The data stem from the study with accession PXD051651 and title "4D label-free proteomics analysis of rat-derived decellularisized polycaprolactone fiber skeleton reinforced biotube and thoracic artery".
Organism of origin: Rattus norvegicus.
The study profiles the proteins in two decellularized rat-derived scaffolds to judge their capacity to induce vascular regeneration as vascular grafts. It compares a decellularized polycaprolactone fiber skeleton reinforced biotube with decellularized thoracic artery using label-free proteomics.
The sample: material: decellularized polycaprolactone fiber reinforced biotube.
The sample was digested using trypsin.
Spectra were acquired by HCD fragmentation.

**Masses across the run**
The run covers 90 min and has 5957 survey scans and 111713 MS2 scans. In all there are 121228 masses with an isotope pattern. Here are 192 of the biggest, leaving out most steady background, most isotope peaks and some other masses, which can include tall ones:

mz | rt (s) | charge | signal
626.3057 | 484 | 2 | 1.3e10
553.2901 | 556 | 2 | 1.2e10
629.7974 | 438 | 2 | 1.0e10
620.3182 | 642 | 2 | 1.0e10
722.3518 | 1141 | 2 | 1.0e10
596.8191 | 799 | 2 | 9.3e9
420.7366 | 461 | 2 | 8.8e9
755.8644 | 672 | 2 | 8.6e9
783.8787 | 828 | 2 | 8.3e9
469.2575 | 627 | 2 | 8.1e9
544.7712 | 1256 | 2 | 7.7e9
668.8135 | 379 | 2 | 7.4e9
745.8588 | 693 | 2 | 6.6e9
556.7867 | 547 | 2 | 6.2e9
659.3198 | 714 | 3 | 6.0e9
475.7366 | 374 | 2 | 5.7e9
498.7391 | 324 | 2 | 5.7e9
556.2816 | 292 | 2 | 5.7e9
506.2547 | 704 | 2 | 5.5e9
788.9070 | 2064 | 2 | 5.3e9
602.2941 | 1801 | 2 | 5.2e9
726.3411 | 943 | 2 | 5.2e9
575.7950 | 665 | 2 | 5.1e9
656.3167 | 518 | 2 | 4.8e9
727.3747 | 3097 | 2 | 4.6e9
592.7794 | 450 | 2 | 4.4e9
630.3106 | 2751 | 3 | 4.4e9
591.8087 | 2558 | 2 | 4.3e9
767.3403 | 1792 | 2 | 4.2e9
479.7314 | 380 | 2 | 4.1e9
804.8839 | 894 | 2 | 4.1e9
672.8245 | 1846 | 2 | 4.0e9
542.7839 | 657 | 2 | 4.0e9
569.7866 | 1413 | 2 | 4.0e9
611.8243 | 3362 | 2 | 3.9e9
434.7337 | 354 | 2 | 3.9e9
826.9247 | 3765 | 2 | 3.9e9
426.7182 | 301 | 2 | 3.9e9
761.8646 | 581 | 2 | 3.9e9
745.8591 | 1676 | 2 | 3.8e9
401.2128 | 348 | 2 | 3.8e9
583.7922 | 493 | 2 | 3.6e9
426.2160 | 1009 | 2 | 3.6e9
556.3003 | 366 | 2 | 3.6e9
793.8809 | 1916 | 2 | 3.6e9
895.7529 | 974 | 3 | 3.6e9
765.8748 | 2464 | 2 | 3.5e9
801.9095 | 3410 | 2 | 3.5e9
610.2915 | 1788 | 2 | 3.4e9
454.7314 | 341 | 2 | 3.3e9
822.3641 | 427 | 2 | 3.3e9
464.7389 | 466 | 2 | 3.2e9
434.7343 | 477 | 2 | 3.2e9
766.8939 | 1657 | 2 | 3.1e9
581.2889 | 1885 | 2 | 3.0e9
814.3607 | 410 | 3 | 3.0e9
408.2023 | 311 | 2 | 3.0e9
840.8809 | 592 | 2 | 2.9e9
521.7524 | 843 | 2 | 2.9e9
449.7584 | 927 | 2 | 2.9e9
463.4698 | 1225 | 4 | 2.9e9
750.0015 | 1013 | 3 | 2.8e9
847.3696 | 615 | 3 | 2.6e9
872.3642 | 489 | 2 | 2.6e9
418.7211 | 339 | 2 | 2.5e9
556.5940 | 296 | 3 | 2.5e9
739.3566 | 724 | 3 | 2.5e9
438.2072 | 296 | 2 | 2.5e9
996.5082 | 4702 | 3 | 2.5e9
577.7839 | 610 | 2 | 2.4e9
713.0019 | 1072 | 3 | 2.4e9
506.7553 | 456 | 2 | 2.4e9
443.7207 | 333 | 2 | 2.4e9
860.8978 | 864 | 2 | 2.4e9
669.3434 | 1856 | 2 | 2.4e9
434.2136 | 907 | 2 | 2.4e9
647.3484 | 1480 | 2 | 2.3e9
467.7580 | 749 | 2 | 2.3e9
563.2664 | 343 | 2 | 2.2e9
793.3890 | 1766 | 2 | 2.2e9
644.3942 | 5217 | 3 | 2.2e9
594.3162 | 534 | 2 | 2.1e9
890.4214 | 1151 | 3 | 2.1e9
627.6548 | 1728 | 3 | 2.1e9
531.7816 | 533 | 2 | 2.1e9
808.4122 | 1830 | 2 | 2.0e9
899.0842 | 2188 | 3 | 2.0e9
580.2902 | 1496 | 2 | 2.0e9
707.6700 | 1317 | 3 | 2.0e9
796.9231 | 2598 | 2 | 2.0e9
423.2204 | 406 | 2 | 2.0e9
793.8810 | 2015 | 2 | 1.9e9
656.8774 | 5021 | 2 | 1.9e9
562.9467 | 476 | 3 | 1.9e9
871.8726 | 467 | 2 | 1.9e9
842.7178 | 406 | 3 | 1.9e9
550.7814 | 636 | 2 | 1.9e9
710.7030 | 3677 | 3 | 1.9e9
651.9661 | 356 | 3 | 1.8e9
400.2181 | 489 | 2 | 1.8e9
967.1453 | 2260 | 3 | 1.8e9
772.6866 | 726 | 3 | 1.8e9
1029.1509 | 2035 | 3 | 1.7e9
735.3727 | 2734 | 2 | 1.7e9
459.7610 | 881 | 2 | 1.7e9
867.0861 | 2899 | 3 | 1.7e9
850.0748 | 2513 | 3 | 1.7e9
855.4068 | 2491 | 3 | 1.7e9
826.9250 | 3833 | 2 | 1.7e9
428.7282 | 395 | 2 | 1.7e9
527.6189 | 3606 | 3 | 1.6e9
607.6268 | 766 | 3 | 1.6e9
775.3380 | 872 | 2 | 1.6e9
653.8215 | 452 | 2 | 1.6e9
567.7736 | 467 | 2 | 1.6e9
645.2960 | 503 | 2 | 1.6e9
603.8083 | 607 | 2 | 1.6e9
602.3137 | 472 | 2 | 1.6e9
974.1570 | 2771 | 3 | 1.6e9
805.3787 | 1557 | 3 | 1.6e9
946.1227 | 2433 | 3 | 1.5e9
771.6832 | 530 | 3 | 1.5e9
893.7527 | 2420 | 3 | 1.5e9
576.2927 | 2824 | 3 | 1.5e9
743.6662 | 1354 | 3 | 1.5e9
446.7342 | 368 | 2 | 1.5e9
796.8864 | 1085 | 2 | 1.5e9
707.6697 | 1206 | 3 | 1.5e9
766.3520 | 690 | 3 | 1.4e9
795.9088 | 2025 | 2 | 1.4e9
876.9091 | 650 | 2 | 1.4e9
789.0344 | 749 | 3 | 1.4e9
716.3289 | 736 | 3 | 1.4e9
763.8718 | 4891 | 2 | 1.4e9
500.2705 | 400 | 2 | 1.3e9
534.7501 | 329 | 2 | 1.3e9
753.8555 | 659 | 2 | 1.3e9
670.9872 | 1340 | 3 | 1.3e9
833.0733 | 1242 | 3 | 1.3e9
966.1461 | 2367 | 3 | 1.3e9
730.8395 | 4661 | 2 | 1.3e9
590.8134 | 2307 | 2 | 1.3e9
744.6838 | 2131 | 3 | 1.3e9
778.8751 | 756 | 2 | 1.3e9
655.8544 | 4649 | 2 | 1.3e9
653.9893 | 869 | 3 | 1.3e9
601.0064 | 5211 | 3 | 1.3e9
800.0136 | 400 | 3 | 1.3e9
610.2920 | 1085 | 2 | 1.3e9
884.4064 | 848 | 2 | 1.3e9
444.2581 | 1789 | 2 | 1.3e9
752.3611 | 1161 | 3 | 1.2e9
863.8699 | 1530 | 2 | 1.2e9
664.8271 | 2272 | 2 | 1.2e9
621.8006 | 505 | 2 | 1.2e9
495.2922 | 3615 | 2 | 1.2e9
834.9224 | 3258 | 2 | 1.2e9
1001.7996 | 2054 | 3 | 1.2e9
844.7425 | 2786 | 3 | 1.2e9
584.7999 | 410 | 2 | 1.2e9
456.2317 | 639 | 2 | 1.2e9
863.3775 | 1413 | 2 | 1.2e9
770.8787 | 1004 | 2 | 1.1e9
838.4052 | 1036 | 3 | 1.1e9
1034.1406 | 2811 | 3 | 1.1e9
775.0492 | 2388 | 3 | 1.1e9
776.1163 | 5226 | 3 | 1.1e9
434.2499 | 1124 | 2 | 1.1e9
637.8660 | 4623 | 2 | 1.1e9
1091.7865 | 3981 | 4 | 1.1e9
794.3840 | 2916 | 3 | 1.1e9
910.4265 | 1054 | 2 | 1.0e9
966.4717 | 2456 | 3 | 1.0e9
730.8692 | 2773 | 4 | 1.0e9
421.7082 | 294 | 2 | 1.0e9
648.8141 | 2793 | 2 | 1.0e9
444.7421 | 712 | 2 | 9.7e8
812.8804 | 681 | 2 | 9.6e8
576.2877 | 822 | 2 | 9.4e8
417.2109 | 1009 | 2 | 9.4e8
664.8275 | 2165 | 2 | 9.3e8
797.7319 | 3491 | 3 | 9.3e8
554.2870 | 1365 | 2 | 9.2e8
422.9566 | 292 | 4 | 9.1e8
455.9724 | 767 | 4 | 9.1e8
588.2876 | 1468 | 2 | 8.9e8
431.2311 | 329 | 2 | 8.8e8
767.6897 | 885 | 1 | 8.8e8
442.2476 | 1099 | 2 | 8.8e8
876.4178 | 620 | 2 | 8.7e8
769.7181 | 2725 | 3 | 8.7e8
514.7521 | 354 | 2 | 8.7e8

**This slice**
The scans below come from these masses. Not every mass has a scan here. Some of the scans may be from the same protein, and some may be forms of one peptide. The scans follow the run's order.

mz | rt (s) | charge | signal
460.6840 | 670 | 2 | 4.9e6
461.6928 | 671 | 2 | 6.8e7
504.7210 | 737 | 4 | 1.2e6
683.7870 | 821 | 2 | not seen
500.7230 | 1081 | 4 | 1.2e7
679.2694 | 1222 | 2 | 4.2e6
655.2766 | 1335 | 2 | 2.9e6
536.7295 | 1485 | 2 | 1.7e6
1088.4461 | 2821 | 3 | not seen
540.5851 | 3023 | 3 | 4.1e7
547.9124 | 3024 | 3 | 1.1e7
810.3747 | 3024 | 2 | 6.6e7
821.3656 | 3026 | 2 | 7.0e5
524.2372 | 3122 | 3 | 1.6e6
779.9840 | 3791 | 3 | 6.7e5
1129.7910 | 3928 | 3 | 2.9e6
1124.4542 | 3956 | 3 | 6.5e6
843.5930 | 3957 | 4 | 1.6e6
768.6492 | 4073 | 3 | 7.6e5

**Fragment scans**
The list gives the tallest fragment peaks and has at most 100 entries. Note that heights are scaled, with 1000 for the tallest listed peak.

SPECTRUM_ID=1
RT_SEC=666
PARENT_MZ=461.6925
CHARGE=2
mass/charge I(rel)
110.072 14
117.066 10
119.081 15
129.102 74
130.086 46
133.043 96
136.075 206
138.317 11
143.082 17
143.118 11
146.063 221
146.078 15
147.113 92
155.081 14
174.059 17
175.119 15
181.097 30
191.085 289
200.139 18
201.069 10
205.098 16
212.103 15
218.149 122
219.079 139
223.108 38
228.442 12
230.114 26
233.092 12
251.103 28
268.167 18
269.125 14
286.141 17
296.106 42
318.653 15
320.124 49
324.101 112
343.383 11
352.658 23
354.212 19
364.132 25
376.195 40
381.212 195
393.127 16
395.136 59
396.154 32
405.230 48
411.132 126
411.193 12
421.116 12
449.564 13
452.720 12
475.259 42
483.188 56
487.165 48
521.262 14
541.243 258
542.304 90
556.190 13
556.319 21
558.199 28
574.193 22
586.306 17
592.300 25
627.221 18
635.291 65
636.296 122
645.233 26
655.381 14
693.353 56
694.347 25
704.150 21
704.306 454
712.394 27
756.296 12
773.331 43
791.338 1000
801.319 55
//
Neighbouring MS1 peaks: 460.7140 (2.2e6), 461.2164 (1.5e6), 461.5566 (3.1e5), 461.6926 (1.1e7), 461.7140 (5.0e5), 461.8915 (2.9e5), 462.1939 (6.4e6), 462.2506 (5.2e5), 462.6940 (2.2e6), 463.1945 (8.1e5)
Peak labels: y1+ 147.113; y2+ 218.149; y3+ 381.212; y4+ 541.243; y5+ 704.306; y5++ 352.658; y6+ 791.338; b2+ 219.079; y1-H2O+ 129.102; y1-NH3+ 130.086; y2-H2O+ 200.139; y6-H2O+ 773.331; b2-H2O+ 201.069; b3-H2O+ 364.132; a2+ 191.085; internal SY-CO 223.108; internal SY-H2O 233.092; internal SY 251.103; internal YC[+57.0215]-CO 296.106; internal YC[+57.0215] 324.101; internal C[+57.0215]YA 395.136; internal SYC[+57.0215] 411.132; internal YC[+57.0215]Y 487.165; internal YC[+57.0215]YA 558.199; internal SYC[+57.0215]Y 574.193; imm(C(cam)) 133.043; imm(Y) 136.075
Likeliest peptide: MSYC[+57.0215]YAK (0.99)

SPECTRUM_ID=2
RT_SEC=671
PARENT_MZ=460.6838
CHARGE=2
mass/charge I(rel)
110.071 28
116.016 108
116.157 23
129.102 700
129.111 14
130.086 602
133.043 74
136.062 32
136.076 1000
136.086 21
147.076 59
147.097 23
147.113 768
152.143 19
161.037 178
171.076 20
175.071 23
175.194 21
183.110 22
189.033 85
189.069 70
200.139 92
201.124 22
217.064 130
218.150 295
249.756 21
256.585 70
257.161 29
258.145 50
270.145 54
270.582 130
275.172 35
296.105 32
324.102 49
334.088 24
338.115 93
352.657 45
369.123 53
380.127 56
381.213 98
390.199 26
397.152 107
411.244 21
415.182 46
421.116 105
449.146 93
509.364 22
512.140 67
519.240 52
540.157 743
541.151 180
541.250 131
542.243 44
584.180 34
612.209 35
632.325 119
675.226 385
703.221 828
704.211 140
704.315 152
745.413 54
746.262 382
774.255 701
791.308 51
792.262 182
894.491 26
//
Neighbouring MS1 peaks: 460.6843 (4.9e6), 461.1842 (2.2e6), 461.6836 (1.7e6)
Compared with scan 1, this peptide measures about 2.02 Da lighter. Recurring here: that scan's y1+, y2+, y3+ and y5++. Shifted by that mass: scan 1's b2+ to 217.064.
Peak labels: y1+ 147.113; y2+ 218.150; y3+ 381.213; y5++ 352.657; b2+ 217.064; b3+ 380.127; b4+ 540.157; b5+ 703.221; b6+ 774.255; y1-H2O+ 129.102; y1-NH3+ 130.086; y2-H2O+ 200.139; y2-NH3+ 201.124; a2+ 189.069; a5+ 675.226; a6+ 746.262; internal YC[+57.0215]-CO 296.105; internal YC[+57.0215] 324.102; imm(C(cam)) 133.043; imm(Y) 136.076
Likeliest peptide: M[+15.9949]S[-18.0106]YC[+57.0215]YAK (0.90)

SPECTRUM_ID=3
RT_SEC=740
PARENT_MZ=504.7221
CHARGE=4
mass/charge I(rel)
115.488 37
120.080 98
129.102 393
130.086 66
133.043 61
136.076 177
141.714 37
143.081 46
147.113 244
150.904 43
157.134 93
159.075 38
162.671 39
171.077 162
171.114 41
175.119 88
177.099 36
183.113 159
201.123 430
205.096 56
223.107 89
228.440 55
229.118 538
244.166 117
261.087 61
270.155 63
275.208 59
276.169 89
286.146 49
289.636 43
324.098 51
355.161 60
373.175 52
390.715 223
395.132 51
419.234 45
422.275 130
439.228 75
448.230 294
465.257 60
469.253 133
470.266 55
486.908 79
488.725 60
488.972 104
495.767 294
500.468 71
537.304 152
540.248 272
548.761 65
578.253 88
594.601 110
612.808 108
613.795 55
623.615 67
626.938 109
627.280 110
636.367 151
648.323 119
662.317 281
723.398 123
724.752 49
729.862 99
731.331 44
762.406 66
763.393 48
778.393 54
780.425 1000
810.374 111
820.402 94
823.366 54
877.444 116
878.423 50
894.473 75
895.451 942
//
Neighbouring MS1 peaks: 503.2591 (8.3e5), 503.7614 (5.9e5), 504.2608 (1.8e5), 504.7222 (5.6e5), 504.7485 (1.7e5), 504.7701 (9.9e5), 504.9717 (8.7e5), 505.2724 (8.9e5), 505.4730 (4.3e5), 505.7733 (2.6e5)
Peak labels: y1+ 147.113; y2+ 244.166; y5+ 578.253; y5++ 289.636; y8+ 820.402; y10++ 548.761; y11++ 612.808; y12++ 648.323; y13++ 729.862; y13+++ 486.908; y14+++ 540.248; y15+++ 594.601; y16+++ 623.615; y1-H2O+ 129.102; y1-NH3+ 130.086; b2-CH4SO+ 171.077; precursor-CH4SO++++ 488.725; precursor-NH3++++ 500.468; imm(F) 120.080; imm(C(cam)) 133.043; imm(Y) 136.076; precursor-CH4SO++++ isotope 488.972
Likeliest peptide: M[+15.9949]SYC[+57.0215]YAKFEGGKC[+57.0215]SSPK (0.99)
Another precursor seems to contribute: LDGSVDFKK (2+), giving b2+ 229.118; y2+ 275.208; y3+ 422.275; y4+ 537.304; y5+ 636.367; y6+ 723.398; y7+ 780.425; y8+ 895.451

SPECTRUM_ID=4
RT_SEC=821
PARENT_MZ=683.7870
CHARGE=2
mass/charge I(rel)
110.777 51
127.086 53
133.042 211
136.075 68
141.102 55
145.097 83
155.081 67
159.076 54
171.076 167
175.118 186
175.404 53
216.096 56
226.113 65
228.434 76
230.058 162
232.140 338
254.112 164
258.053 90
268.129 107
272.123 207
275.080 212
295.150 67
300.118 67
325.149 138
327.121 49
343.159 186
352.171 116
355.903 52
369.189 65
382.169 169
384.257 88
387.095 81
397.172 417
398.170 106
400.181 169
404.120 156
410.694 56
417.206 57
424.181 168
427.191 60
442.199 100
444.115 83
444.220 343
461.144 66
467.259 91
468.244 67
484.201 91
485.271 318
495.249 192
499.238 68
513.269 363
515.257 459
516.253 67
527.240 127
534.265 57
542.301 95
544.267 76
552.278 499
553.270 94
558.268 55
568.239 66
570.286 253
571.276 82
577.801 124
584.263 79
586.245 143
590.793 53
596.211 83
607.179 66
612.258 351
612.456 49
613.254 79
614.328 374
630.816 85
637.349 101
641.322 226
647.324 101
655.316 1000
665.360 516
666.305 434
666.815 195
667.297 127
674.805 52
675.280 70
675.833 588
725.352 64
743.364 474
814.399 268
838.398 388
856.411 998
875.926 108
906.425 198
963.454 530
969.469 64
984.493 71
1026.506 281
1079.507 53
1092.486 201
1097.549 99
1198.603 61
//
Peak labels: y1+ 175.118; y2+ 232.140; y4+ 444.220; y5+ 515.257; y6+ 614.328; y7+ 743.364; y8+ 906.425; y9+ 963.454; y10+ 1092.486; b2+ 275.080; b3+ 404.120; b4+ 461.144; y4-NH3+ 427.191; y7-H2O+ 725.352; b2-NH3+ 258.053; b3-NH3+ 387.095; b4-NH3+ 444.115; b5-NH3+ 607.179; a1+ 133.042; precursor-NH3++ 675.280; imm(Y) 136.075
Likeliest peptide: C[+57.0215]NEGYEVAPDGR (0.99)

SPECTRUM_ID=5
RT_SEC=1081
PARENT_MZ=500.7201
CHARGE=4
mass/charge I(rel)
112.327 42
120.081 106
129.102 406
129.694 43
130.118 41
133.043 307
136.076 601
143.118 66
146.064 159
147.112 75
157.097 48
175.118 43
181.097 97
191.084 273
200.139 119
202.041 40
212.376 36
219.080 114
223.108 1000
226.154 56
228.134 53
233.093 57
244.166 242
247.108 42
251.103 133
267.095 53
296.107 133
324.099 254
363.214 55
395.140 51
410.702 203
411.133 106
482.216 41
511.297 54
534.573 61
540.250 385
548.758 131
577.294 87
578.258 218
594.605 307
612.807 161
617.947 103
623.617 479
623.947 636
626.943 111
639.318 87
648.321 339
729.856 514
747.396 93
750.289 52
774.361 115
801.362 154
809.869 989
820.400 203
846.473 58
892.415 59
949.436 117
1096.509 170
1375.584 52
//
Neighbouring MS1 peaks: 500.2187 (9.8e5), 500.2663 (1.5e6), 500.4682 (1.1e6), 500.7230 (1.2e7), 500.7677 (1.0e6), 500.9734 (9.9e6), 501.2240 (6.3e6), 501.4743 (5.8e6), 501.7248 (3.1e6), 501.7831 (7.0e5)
Against scan 3, this peptide measures about 16.01 Da lighter. Recurring here: that scan's y8+, y10++, y11++, y12++, y13++, y14+++, y15+++ and y16+++.
Peak labels: y1+ 147.112; y2+ 244.166; y5+ 578.258; y8+ 820.400; y8++ 410.702; y9+ 949.436; y10+ 1096.509; y10++ 548.758; y11++ 612.807; y12++ 648.321; y13++ 729.856; y14++ 809.869; y14+++ 540.250; y15+++ 594.605; y16+++ 623.617; b2+ 219.080; y1-H2O+ 129.102; y2-H2O+ 226.154; y3-H2O++ 157.097; y12-H2O++ 639.318; y14-NH3++ 801.362; a2+ 191.084; internal AK 200.139; internal SY-CO 223.108; internal SY-H2O 233.093; internal SY 251.103; internal YC[+57.0215]-CO 296.107; internal YC[+57.0215] 324.099; internal C[+57.0215]YA 395.140; internal SYC[+57.0215] 411.133; imm(F) 120.081; imm(C(cam)) 133.043; imm(Y) 136.076; y16+++ isotope 623.947
Likeliest peptide: MSYC[+57.0215]YAKFEGGKC[+57.0215]SSPK (0.90)

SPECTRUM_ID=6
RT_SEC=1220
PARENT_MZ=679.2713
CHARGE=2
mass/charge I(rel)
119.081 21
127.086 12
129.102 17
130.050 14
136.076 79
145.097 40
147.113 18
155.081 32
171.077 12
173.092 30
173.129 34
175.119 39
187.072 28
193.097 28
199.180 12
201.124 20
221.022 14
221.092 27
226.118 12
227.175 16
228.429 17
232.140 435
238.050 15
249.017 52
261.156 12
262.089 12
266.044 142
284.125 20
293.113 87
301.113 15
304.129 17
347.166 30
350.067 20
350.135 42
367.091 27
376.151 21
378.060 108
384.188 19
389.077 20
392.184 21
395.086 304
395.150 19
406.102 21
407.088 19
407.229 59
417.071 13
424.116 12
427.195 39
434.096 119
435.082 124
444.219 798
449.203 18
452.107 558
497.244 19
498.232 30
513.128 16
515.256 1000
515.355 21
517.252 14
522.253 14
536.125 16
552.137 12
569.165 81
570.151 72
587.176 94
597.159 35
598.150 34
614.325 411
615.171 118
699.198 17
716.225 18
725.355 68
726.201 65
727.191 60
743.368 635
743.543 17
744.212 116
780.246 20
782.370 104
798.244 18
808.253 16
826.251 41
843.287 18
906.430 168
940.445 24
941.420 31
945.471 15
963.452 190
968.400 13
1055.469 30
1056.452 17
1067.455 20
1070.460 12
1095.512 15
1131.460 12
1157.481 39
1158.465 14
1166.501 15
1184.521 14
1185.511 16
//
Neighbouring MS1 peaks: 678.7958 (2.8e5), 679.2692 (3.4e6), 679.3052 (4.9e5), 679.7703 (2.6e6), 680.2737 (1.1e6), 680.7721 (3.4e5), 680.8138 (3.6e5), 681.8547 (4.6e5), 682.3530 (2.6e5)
Against scan 4, this peptide measures about 9.03 Da lighter. The peaks in common include scan 4's y1+, y2+, y4+, y5+, y6+, y7+, y8+ and y9+. Moved by the same mass: scan 4's b2+ to 266.044, b3+ to 395.086, b4+ to 452.107.
Peak labels: y1+ 175.119; y2+ 232.140; y3+ 347.166; y4+ 444.219; y5+ 515.256; y6+ 614.325; y7+ 743.368; y8+ 906.430; y9+ 963.452; b2+ 266.044; b3+ 395.086; b4+ 452.107; b5+ 615.171; b6+ 744.212; b7+ 843.287; y4-NH3+ 427.195; y5-H2O+ 497.244; y5-NH3+ 498.232; y7-H2O+ 725.355; b2-NH3+ 249.017; b3-NH3+ 378.060; b4-H2O+ 434.096; b4-NH3+ 435.082; b5-H2O+ 597.159; b5-NH3+ 598.150; b6-H2O+ 726.201; b6-NH3+ 727.191; b7-NH3+ 826.251; a2+ 238.050; a3+ 367.091; a4+ 424.116; a5+ 587.176; internal EG 187.072; internal GY-CO 193.097; internal GY 221.092; internal APD 284.125; internal YE 293.113; internal NEG 301.113; internal EGY 350.135; internal YEV 392.184; internal GYEV 449.203; imm(Y) 136.076
Likeliest peptide: C[+47.9847]NEGYEVAPDGR (0.85)

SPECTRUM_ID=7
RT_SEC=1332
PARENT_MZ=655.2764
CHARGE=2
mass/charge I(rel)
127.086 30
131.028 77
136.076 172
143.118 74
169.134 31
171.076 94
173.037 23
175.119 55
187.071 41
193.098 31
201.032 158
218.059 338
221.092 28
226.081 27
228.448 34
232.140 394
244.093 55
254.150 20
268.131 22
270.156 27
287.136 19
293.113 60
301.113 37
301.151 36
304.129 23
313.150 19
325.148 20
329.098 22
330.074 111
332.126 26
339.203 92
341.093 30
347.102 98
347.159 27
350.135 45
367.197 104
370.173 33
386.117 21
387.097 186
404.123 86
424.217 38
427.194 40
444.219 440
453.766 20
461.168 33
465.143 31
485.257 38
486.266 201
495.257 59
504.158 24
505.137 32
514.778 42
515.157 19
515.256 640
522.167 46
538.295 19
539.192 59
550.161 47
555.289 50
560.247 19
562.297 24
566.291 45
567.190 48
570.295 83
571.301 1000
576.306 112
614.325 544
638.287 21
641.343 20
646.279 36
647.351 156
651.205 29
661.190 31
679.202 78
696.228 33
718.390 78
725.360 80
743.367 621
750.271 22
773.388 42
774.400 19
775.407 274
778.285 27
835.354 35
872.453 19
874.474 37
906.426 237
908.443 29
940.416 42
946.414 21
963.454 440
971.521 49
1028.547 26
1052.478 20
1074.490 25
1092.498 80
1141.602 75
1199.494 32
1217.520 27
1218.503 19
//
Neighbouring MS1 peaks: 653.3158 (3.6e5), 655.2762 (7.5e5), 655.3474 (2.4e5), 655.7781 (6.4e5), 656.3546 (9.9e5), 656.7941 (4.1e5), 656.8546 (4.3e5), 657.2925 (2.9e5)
Relative to scan 4, this peptide measures about 57.02 Da lighter. Shared peaks include that scan's y2+, y4+, y5+, y6+, y7+, y8+, y9+ and y10+. Moved by the same mass: that scan's b2+ to 218.059, b3+ to 347.102, b4+ to 404.123.
Peak labels: y1+ 175.119; y2+ 232.140; y4+ 444.219; y5+ 515.256; y6+ 614.325; y7+ 743.367; y8+ 906.426; y9+ 963.454; y10+ 1092.498; b2+ 218.059; b3+ 347.102; b4+ 404.123; b5+ 567.190; b6+ 696.228; y4-NH3+ 427.194; y7-H2O+ 725.360; y10-H2O+ 1074.490; b2-NH3+ 201.032; b3-NH3+ 330.074; b4-NH3+ 387.097; b5-NH3+ 550.161; b6-NH3+ 679.202; a5+ 539.192; internal EG 187.071; internal GY-CO 193.098; internal GY 221.092; internal NE-H2O 226.081; internal NE 244.093; internal YE 293.113; internal NEG 301.113; internal EGY-H2O 332.126; internal EGY 350.135; imm(Y) 136.076
Likeliest peptide: CNEGYEVAPDGR (0.99)

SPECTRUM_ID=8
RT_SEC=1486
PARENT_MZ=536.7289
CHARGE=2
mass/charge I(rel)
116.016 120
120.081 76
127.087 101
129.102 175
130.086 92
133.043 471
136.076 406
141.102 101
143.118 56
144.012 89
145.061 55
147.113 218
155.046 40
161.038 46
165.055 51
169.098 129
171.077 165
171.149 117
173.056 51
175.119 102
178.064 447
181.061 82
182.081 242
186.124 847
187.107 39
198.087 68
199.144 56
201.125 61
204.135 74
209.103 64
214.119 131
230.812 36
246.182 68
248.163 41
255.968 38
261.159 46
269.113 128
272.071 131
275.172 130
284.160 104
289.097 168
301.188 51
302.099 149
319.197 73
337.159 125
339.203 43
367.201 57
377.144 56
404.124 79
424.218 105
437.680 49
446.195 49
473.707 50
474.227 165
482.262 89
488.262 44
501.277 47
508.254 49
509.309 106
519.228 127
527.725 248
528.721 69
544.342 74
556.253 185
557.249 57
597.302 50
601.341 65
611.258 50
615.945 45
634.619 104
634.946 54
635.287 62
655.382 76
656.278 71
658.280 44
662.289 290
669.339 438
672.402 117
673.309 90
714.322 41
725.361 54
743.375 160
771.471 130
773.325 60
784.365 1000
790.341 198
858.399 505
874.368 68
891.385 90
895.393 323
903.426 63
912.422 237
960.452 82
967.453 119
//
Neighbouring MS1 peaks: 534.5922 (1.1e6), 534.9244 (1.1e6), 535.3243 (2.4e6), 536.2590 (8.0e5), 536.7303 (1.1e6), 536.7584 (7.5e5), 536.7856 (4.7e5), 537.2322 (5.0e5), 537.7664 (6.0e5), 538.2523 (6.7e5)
Peak labels: y1+ 182.081; y2+ 269.113; y4+ 556.253; y5+ 669.339; y6+ 784.365; y7+ 912.422; b2+ 289.097; b3+ 404.124; b5+ 673.309; b5++ 337.159; b7+ 891.385; b7++ 446.195; y7-NH3+ 895.393; b2-NH3+ 272.071; b5-NH3+ 656.278; b7-NH3++ 437.680; a1+ 133.043; precursor-H2O++ 527.725; internal LRMS 488.262; imm(Y) 136.076
Likeliest peptide: C[+57.0215]QDLRMSY (0.99)

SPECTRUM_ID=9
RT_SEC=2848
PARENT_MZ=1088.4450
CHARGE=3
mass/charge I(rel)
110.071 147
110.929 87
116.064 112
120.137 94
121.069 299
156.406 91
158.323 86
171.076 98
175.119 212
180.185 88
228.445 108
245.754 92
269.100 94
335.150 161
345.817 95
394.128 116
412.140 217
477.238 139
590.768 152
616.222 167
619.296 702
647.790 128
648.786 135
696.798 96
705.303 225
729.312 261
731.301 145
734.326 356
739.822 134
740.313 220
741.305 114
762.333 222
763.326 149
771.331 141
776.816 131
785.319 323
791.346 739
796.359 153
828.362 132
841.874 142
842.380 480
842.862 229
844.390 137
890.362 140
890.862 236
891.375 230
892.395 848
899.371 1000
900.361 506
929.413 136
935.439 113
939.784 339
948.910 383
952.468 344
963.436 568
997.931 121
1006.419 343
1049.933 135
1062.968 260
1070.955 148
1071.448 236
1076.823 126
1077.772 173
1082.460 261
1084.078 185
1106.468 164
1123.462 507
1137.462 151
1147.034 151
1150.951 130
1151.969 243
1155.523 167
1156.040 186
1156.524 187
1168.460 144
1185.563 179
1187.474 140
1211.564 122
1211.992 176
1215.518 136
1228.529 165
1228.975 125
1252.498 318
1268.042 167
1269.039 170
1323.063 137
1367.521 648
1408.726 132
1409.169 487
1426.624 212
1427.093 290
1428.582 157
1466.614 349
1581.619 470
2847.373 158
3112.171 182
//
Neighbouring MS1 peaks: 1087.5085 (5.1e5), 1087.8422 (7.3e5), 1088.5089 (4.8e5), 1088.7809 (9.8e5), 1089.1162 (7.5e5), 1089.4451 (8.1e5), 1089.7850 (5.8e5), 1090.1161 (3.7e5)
Peak labels: y1+ 175.119; y2+ 335.150; y5+ 619.296; y6+ 734.326; y7+ 791.346; y8+ 892.395; y9+ 963.436; y10+ 1123.462; y11+ 1252.498; y12+ 1367.521; y13+ 1466.614; y14+ 1581.619; y25++ 1426.624; b3+ 412.140; b5+ 616.222; b6+ 729.312; b8+ 929.413; b10++ 590.768; b11++ 647.790; b12++ 705.303; b13++ 785.319; b14++ 841.874; b15++ 899.371; b16++ 948.910; b17++ 1006.419; b18++ 1070.955; b19++ 1150.951; b3-H2O+ 394.128; b12-NH3++ 696.798; b13-NH3++ 776.816; b15-H2O++ 890.362; b15-NH3++ 890.862; precursor-H2O+++ 1082.460; imm(H) 110.071; b18++ isotope 1071.448
Likeliest peptide: C[+57.0215]NHGFILSHNNDC[+57.0215]IDVDEC[+57.0215]ATGN[+0.9840]GNLC[+57.0215]R (0.99)

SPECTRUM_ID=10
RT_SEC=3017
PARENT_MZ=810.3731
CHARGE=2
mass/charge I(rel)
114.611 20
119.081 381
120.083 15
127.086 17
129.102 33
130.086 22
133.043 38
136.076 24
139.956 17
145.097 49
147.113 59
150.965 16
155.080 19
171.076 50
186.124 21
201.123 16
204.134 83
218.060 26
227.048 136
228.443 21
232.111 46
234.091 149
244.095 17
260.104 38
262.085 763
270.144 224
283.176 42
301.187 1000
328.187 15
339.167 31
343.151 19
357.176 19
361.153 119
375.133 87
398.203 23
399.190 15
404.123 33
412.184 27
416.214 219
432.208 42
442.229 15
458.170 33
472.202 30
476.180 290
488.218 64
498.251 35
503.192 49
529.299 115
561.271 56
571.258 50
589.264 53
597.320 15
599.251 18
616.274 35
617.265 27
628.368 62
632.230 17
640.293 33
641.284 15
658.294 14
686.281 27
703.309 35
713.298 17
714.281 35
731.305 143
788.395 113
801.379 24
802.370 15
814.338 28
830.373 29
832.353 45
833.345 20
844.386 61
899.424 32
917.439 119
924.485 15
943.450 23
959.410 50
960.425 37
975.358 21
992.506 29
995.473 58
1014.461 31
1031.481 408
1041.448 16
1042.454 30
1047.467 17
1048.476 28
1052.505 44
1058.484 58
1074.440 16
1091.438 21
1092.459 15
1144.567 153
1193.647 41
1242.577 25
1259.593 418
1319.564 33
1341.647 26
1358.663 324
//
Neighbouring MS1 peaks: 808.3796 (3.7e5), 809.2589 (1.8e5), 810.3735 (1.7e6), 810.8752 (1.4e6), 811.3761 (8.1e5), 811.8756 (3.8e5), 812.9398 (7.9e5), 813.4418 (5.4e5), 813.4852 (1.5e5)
Peak labels: y1+ 147.113; y2+ 204.134; y3+ 301.187; y4+ 416.214; y5+ 529.299; y6+ 628.368; y7+ 788.395; y8+ 917.439; y9+ 1031.481; y10+ 1144.567; y11+ 1259.593; y12+ 1358.663; b2+ 262.085; b3+ 361.153; b4+ 476.180; b5+ 589.264; b6+ 703.309; b7+ 832.353; b11+ 1319.564; y1-H2O+ 129.102; y1-NH3+ 130.086; y2-H2O+ 186.124; y3-H2O+ 283.176; y4-H2O+ 398.203; y4-NH3+ 399.190; y8-H2O+ 899.424; y9-NH3+ 1014.461; y11-NH3+ 1242.577; b4-H2O+ 458.170; b5-H2O+ 571.258; b6-NH3+ 686.281; b7-H2O+ 814.338; b8-NH3+ 975.358; a2+ 234.091; a5+ 561.271; internal PG-CO 127.086; internal PG 155.080; internal C[+57.0215]V-CO 232.111; internal C[+57.0215]V 260.104; internal VDI 328.187; internal INE-H2O 339.167; internal INE 357.176; internal C[+57.0215]VD 375.133; internal NEC[+57.0215] 404.123; internal VDIN 442.229; internal DINE 472.202; internal C[+57.0215]VDI 488.218; internal NEC[+57.0215]V 503.192; imm(C(cam)) 133.043
Likeliest peptide: TC[+57.0215]VDINEC[+57.0215]VLDPGK (0.99)

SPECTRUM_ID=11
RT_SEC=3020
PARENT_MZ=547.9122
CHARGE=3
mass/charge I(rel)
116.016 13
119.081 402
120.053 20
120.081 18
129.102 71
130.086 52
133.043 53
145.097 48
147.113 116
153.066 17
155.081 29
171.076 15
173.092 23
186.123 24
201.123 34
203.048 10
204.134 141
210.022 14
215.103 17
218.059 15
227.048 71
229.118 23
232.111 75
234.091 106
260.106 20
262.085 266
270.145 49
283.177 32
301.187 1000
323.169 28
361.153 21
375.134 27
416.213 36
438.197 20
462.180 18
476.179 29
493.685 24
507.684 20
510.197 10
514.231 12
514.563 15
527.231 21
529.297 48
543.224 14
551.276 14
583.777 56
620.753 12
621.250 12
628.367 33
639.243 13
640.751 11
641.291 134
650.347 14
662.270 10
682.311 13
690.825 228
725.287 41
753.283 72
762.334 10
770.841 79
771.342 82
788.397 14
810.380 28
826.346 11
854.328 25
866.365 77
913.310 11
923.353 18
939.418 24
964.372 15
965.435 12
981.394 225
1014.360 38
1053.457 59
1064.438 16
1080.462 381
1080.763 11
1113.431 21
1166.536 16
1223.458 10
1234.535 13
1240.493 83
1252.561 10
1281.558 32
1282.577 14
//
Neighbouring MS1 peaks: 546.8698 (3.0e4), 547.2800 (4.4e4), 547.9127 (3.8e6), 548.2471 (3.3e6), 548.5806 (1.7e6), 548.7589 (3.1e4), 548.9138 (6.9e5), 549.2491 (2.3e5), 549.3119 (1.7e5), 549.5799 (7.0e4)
Compared with scan 10, the neutral mass is about 21.98 Da heavier. Recurring here: scan 10's b4+, y1+, y2+, y3+, y4+, y5+, y6+ and y7+. Moved by the same mass: that scan's b7+ to 854.328, y8+ to 939.418, y9+ to 1053.457.
Peak labels: y1+ 147.113; y2+ 204.134; y3+ 301.187; y4+ 416.213; y5+ 529.297; y6+ 628.367; y7+ 788.397; y8+ 939.418; y9+ 1053.457; y9++ 527.231; y10++ 583.777; y11++ 641.291; y12++ 690.825; y13++ 770.841; y13+++ 514.231; b2+ 262.085; b3+ 361.153; b4+ 476.179; b7+ 854.328; b8+ 1014.360; b9+ 1113.431; y1-H2O+ 129.102; y1-NH3+ 130.086; y2-H2O+ 186.123; y3-H2O+ 283.177; y12-NH3++ 682.311; y13-NH3++ 762.334; a2+ 234.091; internal PG 155.081; internal DI-CO 201.123; internal VD 215.103; internal DI 229.118; internal C[+57.0215]V-CO 232.111; internal C[+57.0215]V 260.106; internal C[+57.0215]VD 375.134; imm(C(cam)) 133.043; y13+++ isotope 514.563; y13++ isotope 771.342
Likeliest peptide: TC[+57.0215]VDINEC[+57.0215]VLDPGK with a sodium ion in place of a proton (+21.982 Da) (unlocalised) (0.90)

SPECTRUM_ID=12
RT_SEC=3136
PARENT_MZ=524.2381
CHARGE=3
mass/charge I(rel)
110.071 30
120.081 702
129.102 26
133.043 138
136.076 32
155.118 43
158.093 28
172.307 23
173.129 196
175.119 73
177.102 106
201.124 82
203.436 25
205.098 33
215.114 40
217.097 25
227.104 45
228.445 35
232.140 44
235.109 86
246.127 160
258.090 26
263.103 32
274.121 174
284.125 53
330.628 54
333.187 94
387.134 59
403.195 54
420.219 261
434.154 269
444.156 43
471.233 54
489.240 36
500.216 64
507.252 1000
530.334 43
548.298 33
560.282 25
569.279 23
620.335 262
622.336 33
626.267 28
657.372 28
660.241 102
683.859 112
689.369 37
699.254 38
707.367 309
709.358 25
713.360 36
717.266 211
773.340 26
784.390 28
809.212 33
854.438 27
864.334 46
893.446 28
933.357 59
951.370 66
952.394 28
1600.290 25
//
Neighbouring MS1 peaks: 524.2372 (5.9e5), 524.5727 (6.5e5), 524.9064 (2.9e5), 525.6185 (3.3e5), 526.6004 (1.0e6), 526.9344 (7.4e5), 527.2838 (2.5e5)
Peak labels: y1+ 175.119; y2+ 232.140; y3+ 333.187; y4+ 420.219; y5+ 507.252; y6+ 620.335; y7+ 707.367; y8+ 854.438; y11++ 569.279; b2+ 274.121; b3+ 434.154; b5+ 660.241; b6+ 717.266; b7+ 864.334; b8+ 951.370; y1-NH3+ 158.093; y2-NH3+ 215.114; y4-NH3+ 403.195; y5-H2O+ 489.240; y9-H2O+ 893.446; b6-H2O+ 699.254; b8-H2O+ 933.357; a1+ 133.043; a2+ 246.127; internal SL-CO 173.129; internal GF-CO 177.102; internal SL 201.124; internal GF 205.098; internal FS-H2O 217.097; internal PE 227.104; internal FS 235.109; internal C[+57.0215]P 258.090; internal PEG 284.125; internal C[+57.0215]PE 387.134; internal C[+57.0215]PEG 444.156; internal LC[+57.0215]PE 500.216; imm(F) 120.081
Likeliest peptide: C[+57.0215]LC[+57.0215]PEGFSLSSTGR (0.99)

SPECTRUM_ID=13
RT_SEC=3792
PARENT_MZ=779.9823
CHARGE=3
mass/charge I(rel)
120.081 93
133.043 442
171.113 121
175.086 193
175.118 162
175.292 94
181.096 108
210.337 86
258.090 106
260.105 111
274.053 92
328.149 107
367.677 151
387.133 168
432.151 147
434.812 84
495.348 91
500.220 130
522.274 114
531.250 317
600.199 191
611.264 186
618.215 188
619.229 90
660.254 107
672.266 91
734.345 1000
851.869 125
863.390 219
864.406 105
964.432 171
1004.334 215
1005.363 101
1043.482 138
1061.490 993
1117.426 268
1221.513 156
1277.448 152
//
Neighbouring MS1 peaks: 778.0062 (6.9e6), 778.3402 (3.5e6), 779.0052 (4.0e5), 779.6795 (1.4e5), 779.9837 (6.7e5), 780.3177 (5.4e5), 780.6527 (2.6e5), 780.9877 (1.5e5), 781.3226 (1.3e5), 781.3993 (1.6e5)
Peak labels: y1+ 175.118; y4+ 522.274; y6+ 734.345; y6++ 367.677; y7+ 863.390; y8+ 964.432; y9+ 1061.490; y9++ 531.250; y10+ 1221.513; y10++ 611.264; b6+ 618.215; b9+ 1004.334; b10+ 1117.426; b11+ 1277.448; y9-H2O+ 1043.482; y14-H2O++ 851.869; b6-H2O+ 600.199; internal PC[+57.0215] 258.090; internal GW[+15.9949] 260.105; internal PTE 328.149; internal PC[+57.0215]E 387.133; internal GW[+15.9949]GD 432.151; internal PC[+57.0215]EL 500.220; imm(F) 120.081; imm(C(cam)) 133.043
Likeliest peptide: GEGW[+15.9949]GDPC[+57.0215]ELC[+57.0215]PTEPDEAFR (0.35)

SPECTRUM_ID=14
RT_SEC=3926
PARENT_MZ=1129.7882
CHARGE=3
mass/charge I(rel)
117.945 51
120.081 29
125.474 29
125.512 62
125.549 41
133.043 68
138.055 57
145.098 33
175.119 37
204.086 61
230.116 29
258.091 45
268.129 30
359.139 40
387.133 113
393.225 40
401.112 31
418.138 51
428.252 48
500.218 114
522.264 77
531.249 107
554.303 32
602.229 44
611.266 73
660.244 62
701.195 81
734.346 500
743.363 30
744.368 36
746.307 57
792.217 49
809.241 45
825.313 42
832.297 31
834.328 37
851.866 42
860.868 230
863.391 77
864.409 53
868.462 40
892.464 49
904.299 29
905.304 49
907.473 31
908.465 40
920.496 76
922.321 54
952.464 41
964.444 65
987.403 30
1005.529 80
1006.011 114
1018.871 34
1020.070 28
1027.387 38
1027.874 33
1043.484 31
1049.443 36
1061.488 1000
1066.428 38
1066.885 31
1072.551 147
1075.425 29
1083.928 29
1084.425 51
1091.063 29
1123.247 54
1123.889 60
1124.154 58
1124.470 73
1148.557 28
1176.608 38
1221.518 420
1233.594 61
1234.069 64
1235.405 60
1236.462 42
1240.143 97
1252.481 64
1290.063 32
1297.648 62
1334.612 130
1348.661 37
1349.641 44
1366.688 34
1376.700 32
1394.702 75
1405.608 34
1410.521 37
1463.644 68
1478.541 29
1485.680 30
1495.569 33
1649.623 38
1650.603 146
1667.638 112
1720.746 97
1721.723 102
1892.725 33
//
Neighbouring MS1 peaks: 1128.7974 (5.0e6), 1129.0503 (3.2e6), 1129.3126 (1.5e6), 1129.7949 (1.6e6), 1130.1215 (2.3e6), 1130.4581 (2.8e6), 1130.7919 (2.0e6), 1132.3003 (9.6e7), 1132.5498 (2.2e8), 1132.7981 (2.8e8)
Peak labels: y1+ 175.119; y3+ 393.225; y4+ 522.264; y6+ 734.346; y7+ 863.391; y8+ 964.444; y9+ 1061.488; y9++ 531.249; y10+ 1221.518; y10++ 611.266; y11+ 1334.612; y12+ 1463.644; y14+ 1720.746; y14++ 860.868; y22++ 1290.063; y24++ 1405.608; b3+ 418.138; b6+ 809.241; b7+ 922.321; b10+ 1236.462; b12+ 1495.569; b14+ 1667.638; b14++ 834.328; b17++ 1027.387; b18++ 1083.928; y9-H2O+ 1043.484; y14-H2O++ 851.866; b3-NH3+ 401.112; b6-NH3+ 792.217; b7-H2O+ 904.299; b7-NH3+ 905.304; b12-NH3+ 1478.541; b14-H2O+ 1649.623; b14-NH3+ 1650.603; b14-H2O++ 825.313; b17-NH3++ 1018.871; b18-NH3++ 1075.425; a2+ 230.116; internal PC[+57.0215] 258.091; internal C[+57.0215]PT 359.139; internal PC[+57.0215]E 387.133; internal LKGE 428.252; internal PC[+57.0215]EL 500.218; internal PC[+57.0215]ELC[+57.0215] 660.244; imm(F) 120.081; imm(C(cam)) 133.043; b18++ isotope 1084.425
Likeliest peptide: QEC[+57.0215]C[+57.0215]C[+57.0215]ALKGEGW[+15.9949]GDPC[+57.0215]ELC[+57.0215]PTEPDEAFR (0.60)

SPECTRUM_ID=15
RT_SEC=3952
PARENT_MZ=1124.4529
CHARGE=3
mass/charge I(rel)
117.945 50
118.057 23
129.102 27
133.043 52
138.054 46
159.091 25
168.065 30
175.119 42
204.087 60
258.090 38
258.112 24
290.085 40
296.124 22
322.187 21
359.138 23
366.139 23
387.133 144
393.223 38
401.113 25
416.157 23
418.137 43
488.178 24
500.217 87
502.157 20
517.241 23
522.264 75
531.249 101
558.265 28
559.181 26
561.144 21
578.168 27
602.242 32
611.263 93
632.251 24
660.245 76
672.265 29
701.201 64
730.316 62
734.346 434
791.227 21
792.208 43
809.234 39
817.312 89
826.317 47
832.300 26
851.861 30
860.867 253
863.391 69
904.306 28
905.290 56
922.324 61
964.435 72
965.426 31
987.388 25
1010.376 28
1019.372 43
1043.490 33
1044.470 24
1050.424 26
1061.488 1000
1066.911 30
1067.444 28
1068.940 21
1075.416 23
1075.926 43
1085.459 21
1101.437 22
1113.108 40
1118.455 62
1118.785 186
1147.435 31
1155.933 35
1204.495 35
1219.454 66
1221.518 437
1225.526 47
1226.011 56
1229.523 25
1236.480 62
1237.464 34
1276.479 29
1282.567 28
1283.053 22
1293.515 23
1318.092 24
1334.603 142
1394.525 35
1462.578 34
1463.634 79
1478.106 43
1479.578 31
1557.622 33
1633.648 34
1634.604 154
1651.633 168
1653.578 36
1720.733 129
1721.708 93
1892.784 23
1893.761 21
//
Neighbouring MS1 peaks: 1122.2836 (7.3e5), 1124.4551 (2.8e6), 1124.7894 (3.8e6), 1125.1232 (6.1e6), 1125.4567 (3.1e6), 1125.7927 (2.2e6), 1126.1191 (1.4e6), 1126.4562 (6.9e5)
Peak labels: y1+ 175.119; y2+ 322.187; y3+ 393.223; y4+ 522.264; y6+ 734.346; y7+ 863.391; y8+ 964.435; y9+ 1061.488; y9++ 531.249; y10+ 1221.518; y10++ 611.263; y11+ 1334.603; y12+ 1463.634; y14+ 1720.733; y14++ 860.867; y16+ 1892.784; y21++ 1225.526; y26++ 1557.622; b2+ 258.112; b3+ 418.137; b4+ 578.168; b6+ 809.234; b7+ 922.324; b8+ 1050.424; b10+ 1236.480; b11+ 1293.515; b12+ 1479.578; b14+ 1651.633; b14++ 826.317; b17++ 1019.372; b18++ 1075.926; b19++ 1155.933; y9-H2O+ 1043.490; y9-NH3+ 1044.470; y10-NH3+ 1204.495; y14-H2O++ 851.861; b3-NH3+ 401.113; b4-NH3+ 561.144; b6-H2O+ 791.227; b6-NH3+ 792.208; b7-H2O+ 904.306; b7-NH3+ 905.290; b10-NH3+ 1219.454; b11-NH3+ 1276.479; b12-NH3+ 1462.578; b14-H2O+ 1633.648; b14-NH3+ 1634.604; b14-H2O++ 817.312; b17-H2O++ 1010.376; b18-H2O++ 1066.911; b19-NH3++ 1147.435; precursor-H2O+++ 1118.455; precursor-NH3+++ 1118.785; internal PC[+57.0215] 258.090; internal C[+57.0215]PT 359.138; internal PC[+57.0215]E 387.133; internal GWGD 416.157; internal C[+57.0215]PTE 488.178; internal PC[+57.0215]EL 500.217; internal DPC[+57.0215]E 502.157; internal PC[+57.0215]ELC[+57.0215] 660.245; imm(C(cam)) 133.043; imm(W) 159.091
Likeliest peptide: QEC[+57.0215]C[+57.0215]C[+57.0215]ALKGEGWGDPC[+57.0215]ELC[+57.0215]PTEPDEAFR (0.99)

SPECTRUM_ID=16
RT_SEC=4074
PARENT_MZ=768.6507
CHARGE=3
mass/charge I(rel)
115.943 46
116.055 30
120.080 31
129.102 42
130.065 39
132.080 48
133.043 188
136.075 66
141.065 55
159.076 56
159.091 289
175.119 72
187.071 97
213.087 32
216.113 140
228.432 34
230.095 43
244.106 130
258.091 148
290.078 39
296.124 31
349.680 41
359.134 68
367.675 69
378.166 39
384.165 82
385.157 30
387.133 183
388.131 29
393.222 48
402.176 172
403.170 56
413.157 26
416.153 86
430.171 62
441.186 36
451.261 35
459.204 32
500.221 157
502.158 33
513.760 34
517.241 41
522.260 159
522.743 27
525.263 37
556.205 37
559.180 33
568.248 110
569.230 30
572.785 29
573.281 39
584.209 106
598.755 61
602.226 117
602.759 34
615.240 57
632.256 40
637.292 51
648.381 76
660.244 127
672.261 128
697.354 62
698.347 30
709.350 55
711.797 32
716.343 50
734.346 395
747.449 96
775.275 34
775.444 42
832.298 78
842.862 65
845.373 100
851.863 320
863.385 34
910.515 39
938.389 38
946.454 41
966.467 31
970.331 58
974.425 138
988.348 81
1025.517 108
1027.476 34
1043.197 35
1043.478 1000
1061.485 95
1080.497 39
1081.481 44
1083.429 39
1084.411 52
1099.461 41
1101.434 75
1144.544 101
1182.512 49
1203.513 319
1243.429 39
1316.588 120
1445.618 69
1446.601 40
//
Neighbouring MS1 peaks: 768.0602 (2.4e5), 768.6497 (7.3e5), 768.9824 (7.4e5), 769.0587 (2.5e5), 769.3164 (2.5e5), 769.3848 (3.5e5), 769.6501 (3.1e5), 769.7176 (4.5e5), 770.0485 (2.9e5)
Against scan 15, the neutral mass is about 1067.41 Da lighter. Shared peaks include scan 15's y1+, y3+, y4+, y6+ and y7+.
Peak labels: y1+ 175.119; y3+ 393.222; y4+ 522.260; y5+ 637.292; y6+ 734.346; y6++ 367.675; y7+ 863.385; y9+ 1043.478; y10+ 1203.513; y11+ 1316.588; y12+ 1445.618; y14++ 851.863; b2+ 187.071; b4+ 430.171; b6+ 602.226; b9+ 988.348; b10+ 1101.434; y6-H2O+ 716.343; y7-H2O+ 845.373; y14-H2O++ 842.862; b6-H2O+ 584.209; b9-H2O+ 970.331; b10-H2O+ 1083.429; b11-H2O+ 1243.429; a2+ 159.076; a4+ 402.176; internal DP 213.087; internal GW-CO 216.113; internal PC[+57.0215]-CO 230.095; internal GW 244.106; internal PC[+57.0215] 258.091; internal C[+57.0215]E 290.078; internal WGD 359.134; internal PC[+57.0215]E 387.133; internal GWGD 416.153; internal DPC[+57.0215]E 502.158; internal PC[+57.0215]ELC[+57.0215] 660.244; imm(F) 120.080; imm(C(cam)) 133.043; imm(W) 159.091
Likeliest peptide: GEGWGDPC[+57.0215]ELC[+57.0215]PT[-18.0106]EPDEAFR (0.80); or GEGWGDPC[+57.0215]ELC[+57.0215]PTE[-18.0106]PDEAFR (0.10)

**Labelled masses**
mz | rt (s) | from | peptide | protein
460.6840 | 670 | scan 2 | M[+15.9949]S[-18.0106]YC[+57.0215]YAK | Fbn1
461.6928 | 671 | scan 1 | MSYC[+57.0215]YAK | Fbn1
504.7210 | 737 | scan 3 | M[+15.9949]SYC[+57.0215]YAKFEGGKC[+57.0215]SSPK | Fbn1
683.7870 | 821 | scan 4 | C[+57.0215]NEGYEVAPDGR | Fbn1
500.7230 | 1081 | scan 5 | MSYC[+57.0215]YAKFEGGKC[+57.0215]SSPK | Fbn1
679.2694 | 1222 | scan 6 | C[+47.9847]NEGYEVAPDGR | Fbn1
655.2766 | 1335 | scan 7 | CNEGYEVAPDGR | Fbn1
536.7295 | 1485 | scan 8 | C[+57.0215]QDLRMSY | Fbn1
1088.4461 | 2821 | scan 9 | C[+57.0215]NHGFILSHNNDC[+57.0215]IDVDEC[+57.0215]ATGN[+0.9840]GNLC[+57.0215]R | Fbn1
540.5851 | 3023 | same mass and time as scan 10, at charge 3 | TC[+57.0215]VDINEC[+57.0215]VLDPGK | Fbn1
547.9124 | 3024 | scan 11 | TC[+57.0215]VDINEC[+57.0215]VLDPGK plus a sodium ion in place of a proton (+21.982 Da), site not determined | Fbn1
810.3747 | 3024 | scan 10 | TC[+57.0215]VDINEC[+57.0215]VLDPGK | Fbn1
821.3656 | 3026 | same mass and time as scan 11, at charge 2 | TC[+57.0215]VDINEC[+57.0215]VLDPGK + a sodium ion in place of a proton (+21.982 Da) (site open) | Fbn1
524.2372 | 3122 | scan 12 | C[+57.0215]LC[+57.0215]PEGFSLSSTGR | Fbn1
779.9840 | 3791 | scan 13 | GEGW[+15.9949]GDPC[+57.0215]ELC[+57.0215]PTEPDEAFR (only a guess) | Fbn1, if the peptide is right
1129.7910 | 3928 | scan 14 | QEC[+57.0215]C[+57.0215]C[+57.0215]ALKGEGW[+15.9949]GDPC[+57.0215]ELC[+57.0215]PTEPDEAFR (uncertain) | Fbn1, if the peptide is right
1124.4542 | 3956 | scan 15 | QEC[+57.0215]C[+57.0215]C[+57.0215]ALKGEGWGDPC[+57.0215]ELC[+57.0215]PTEPDEAFR | Fbn1
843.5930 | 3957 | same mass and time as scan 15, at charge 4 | QEC[+57.0215]C[+57.0215]C[+57.0215]ALKGEGWGDPC[+57.0215]ELC[+57.0215]PTEPDEAFR | Fbn1
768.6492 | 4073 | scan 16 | GEGWGDPC[+57.0215]ELC[+57.0215]PT[-18.0106]EPDEAFR (site uncertain) | Fbn1

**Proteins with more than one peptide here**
- Scans 1, 2, 3, 4, 5, 6, 7, 8, 9, 10, 11, 12, 15 and 16: 9 peptides of Fibrillin-1 (Fbn1, A6HPX0). These scans cover residues 1917-1944, 1959-1984, 2039-2052, 2054-2075 and 2082-2109 of its 2872 residues. Scans 13 and 14 may belong here too.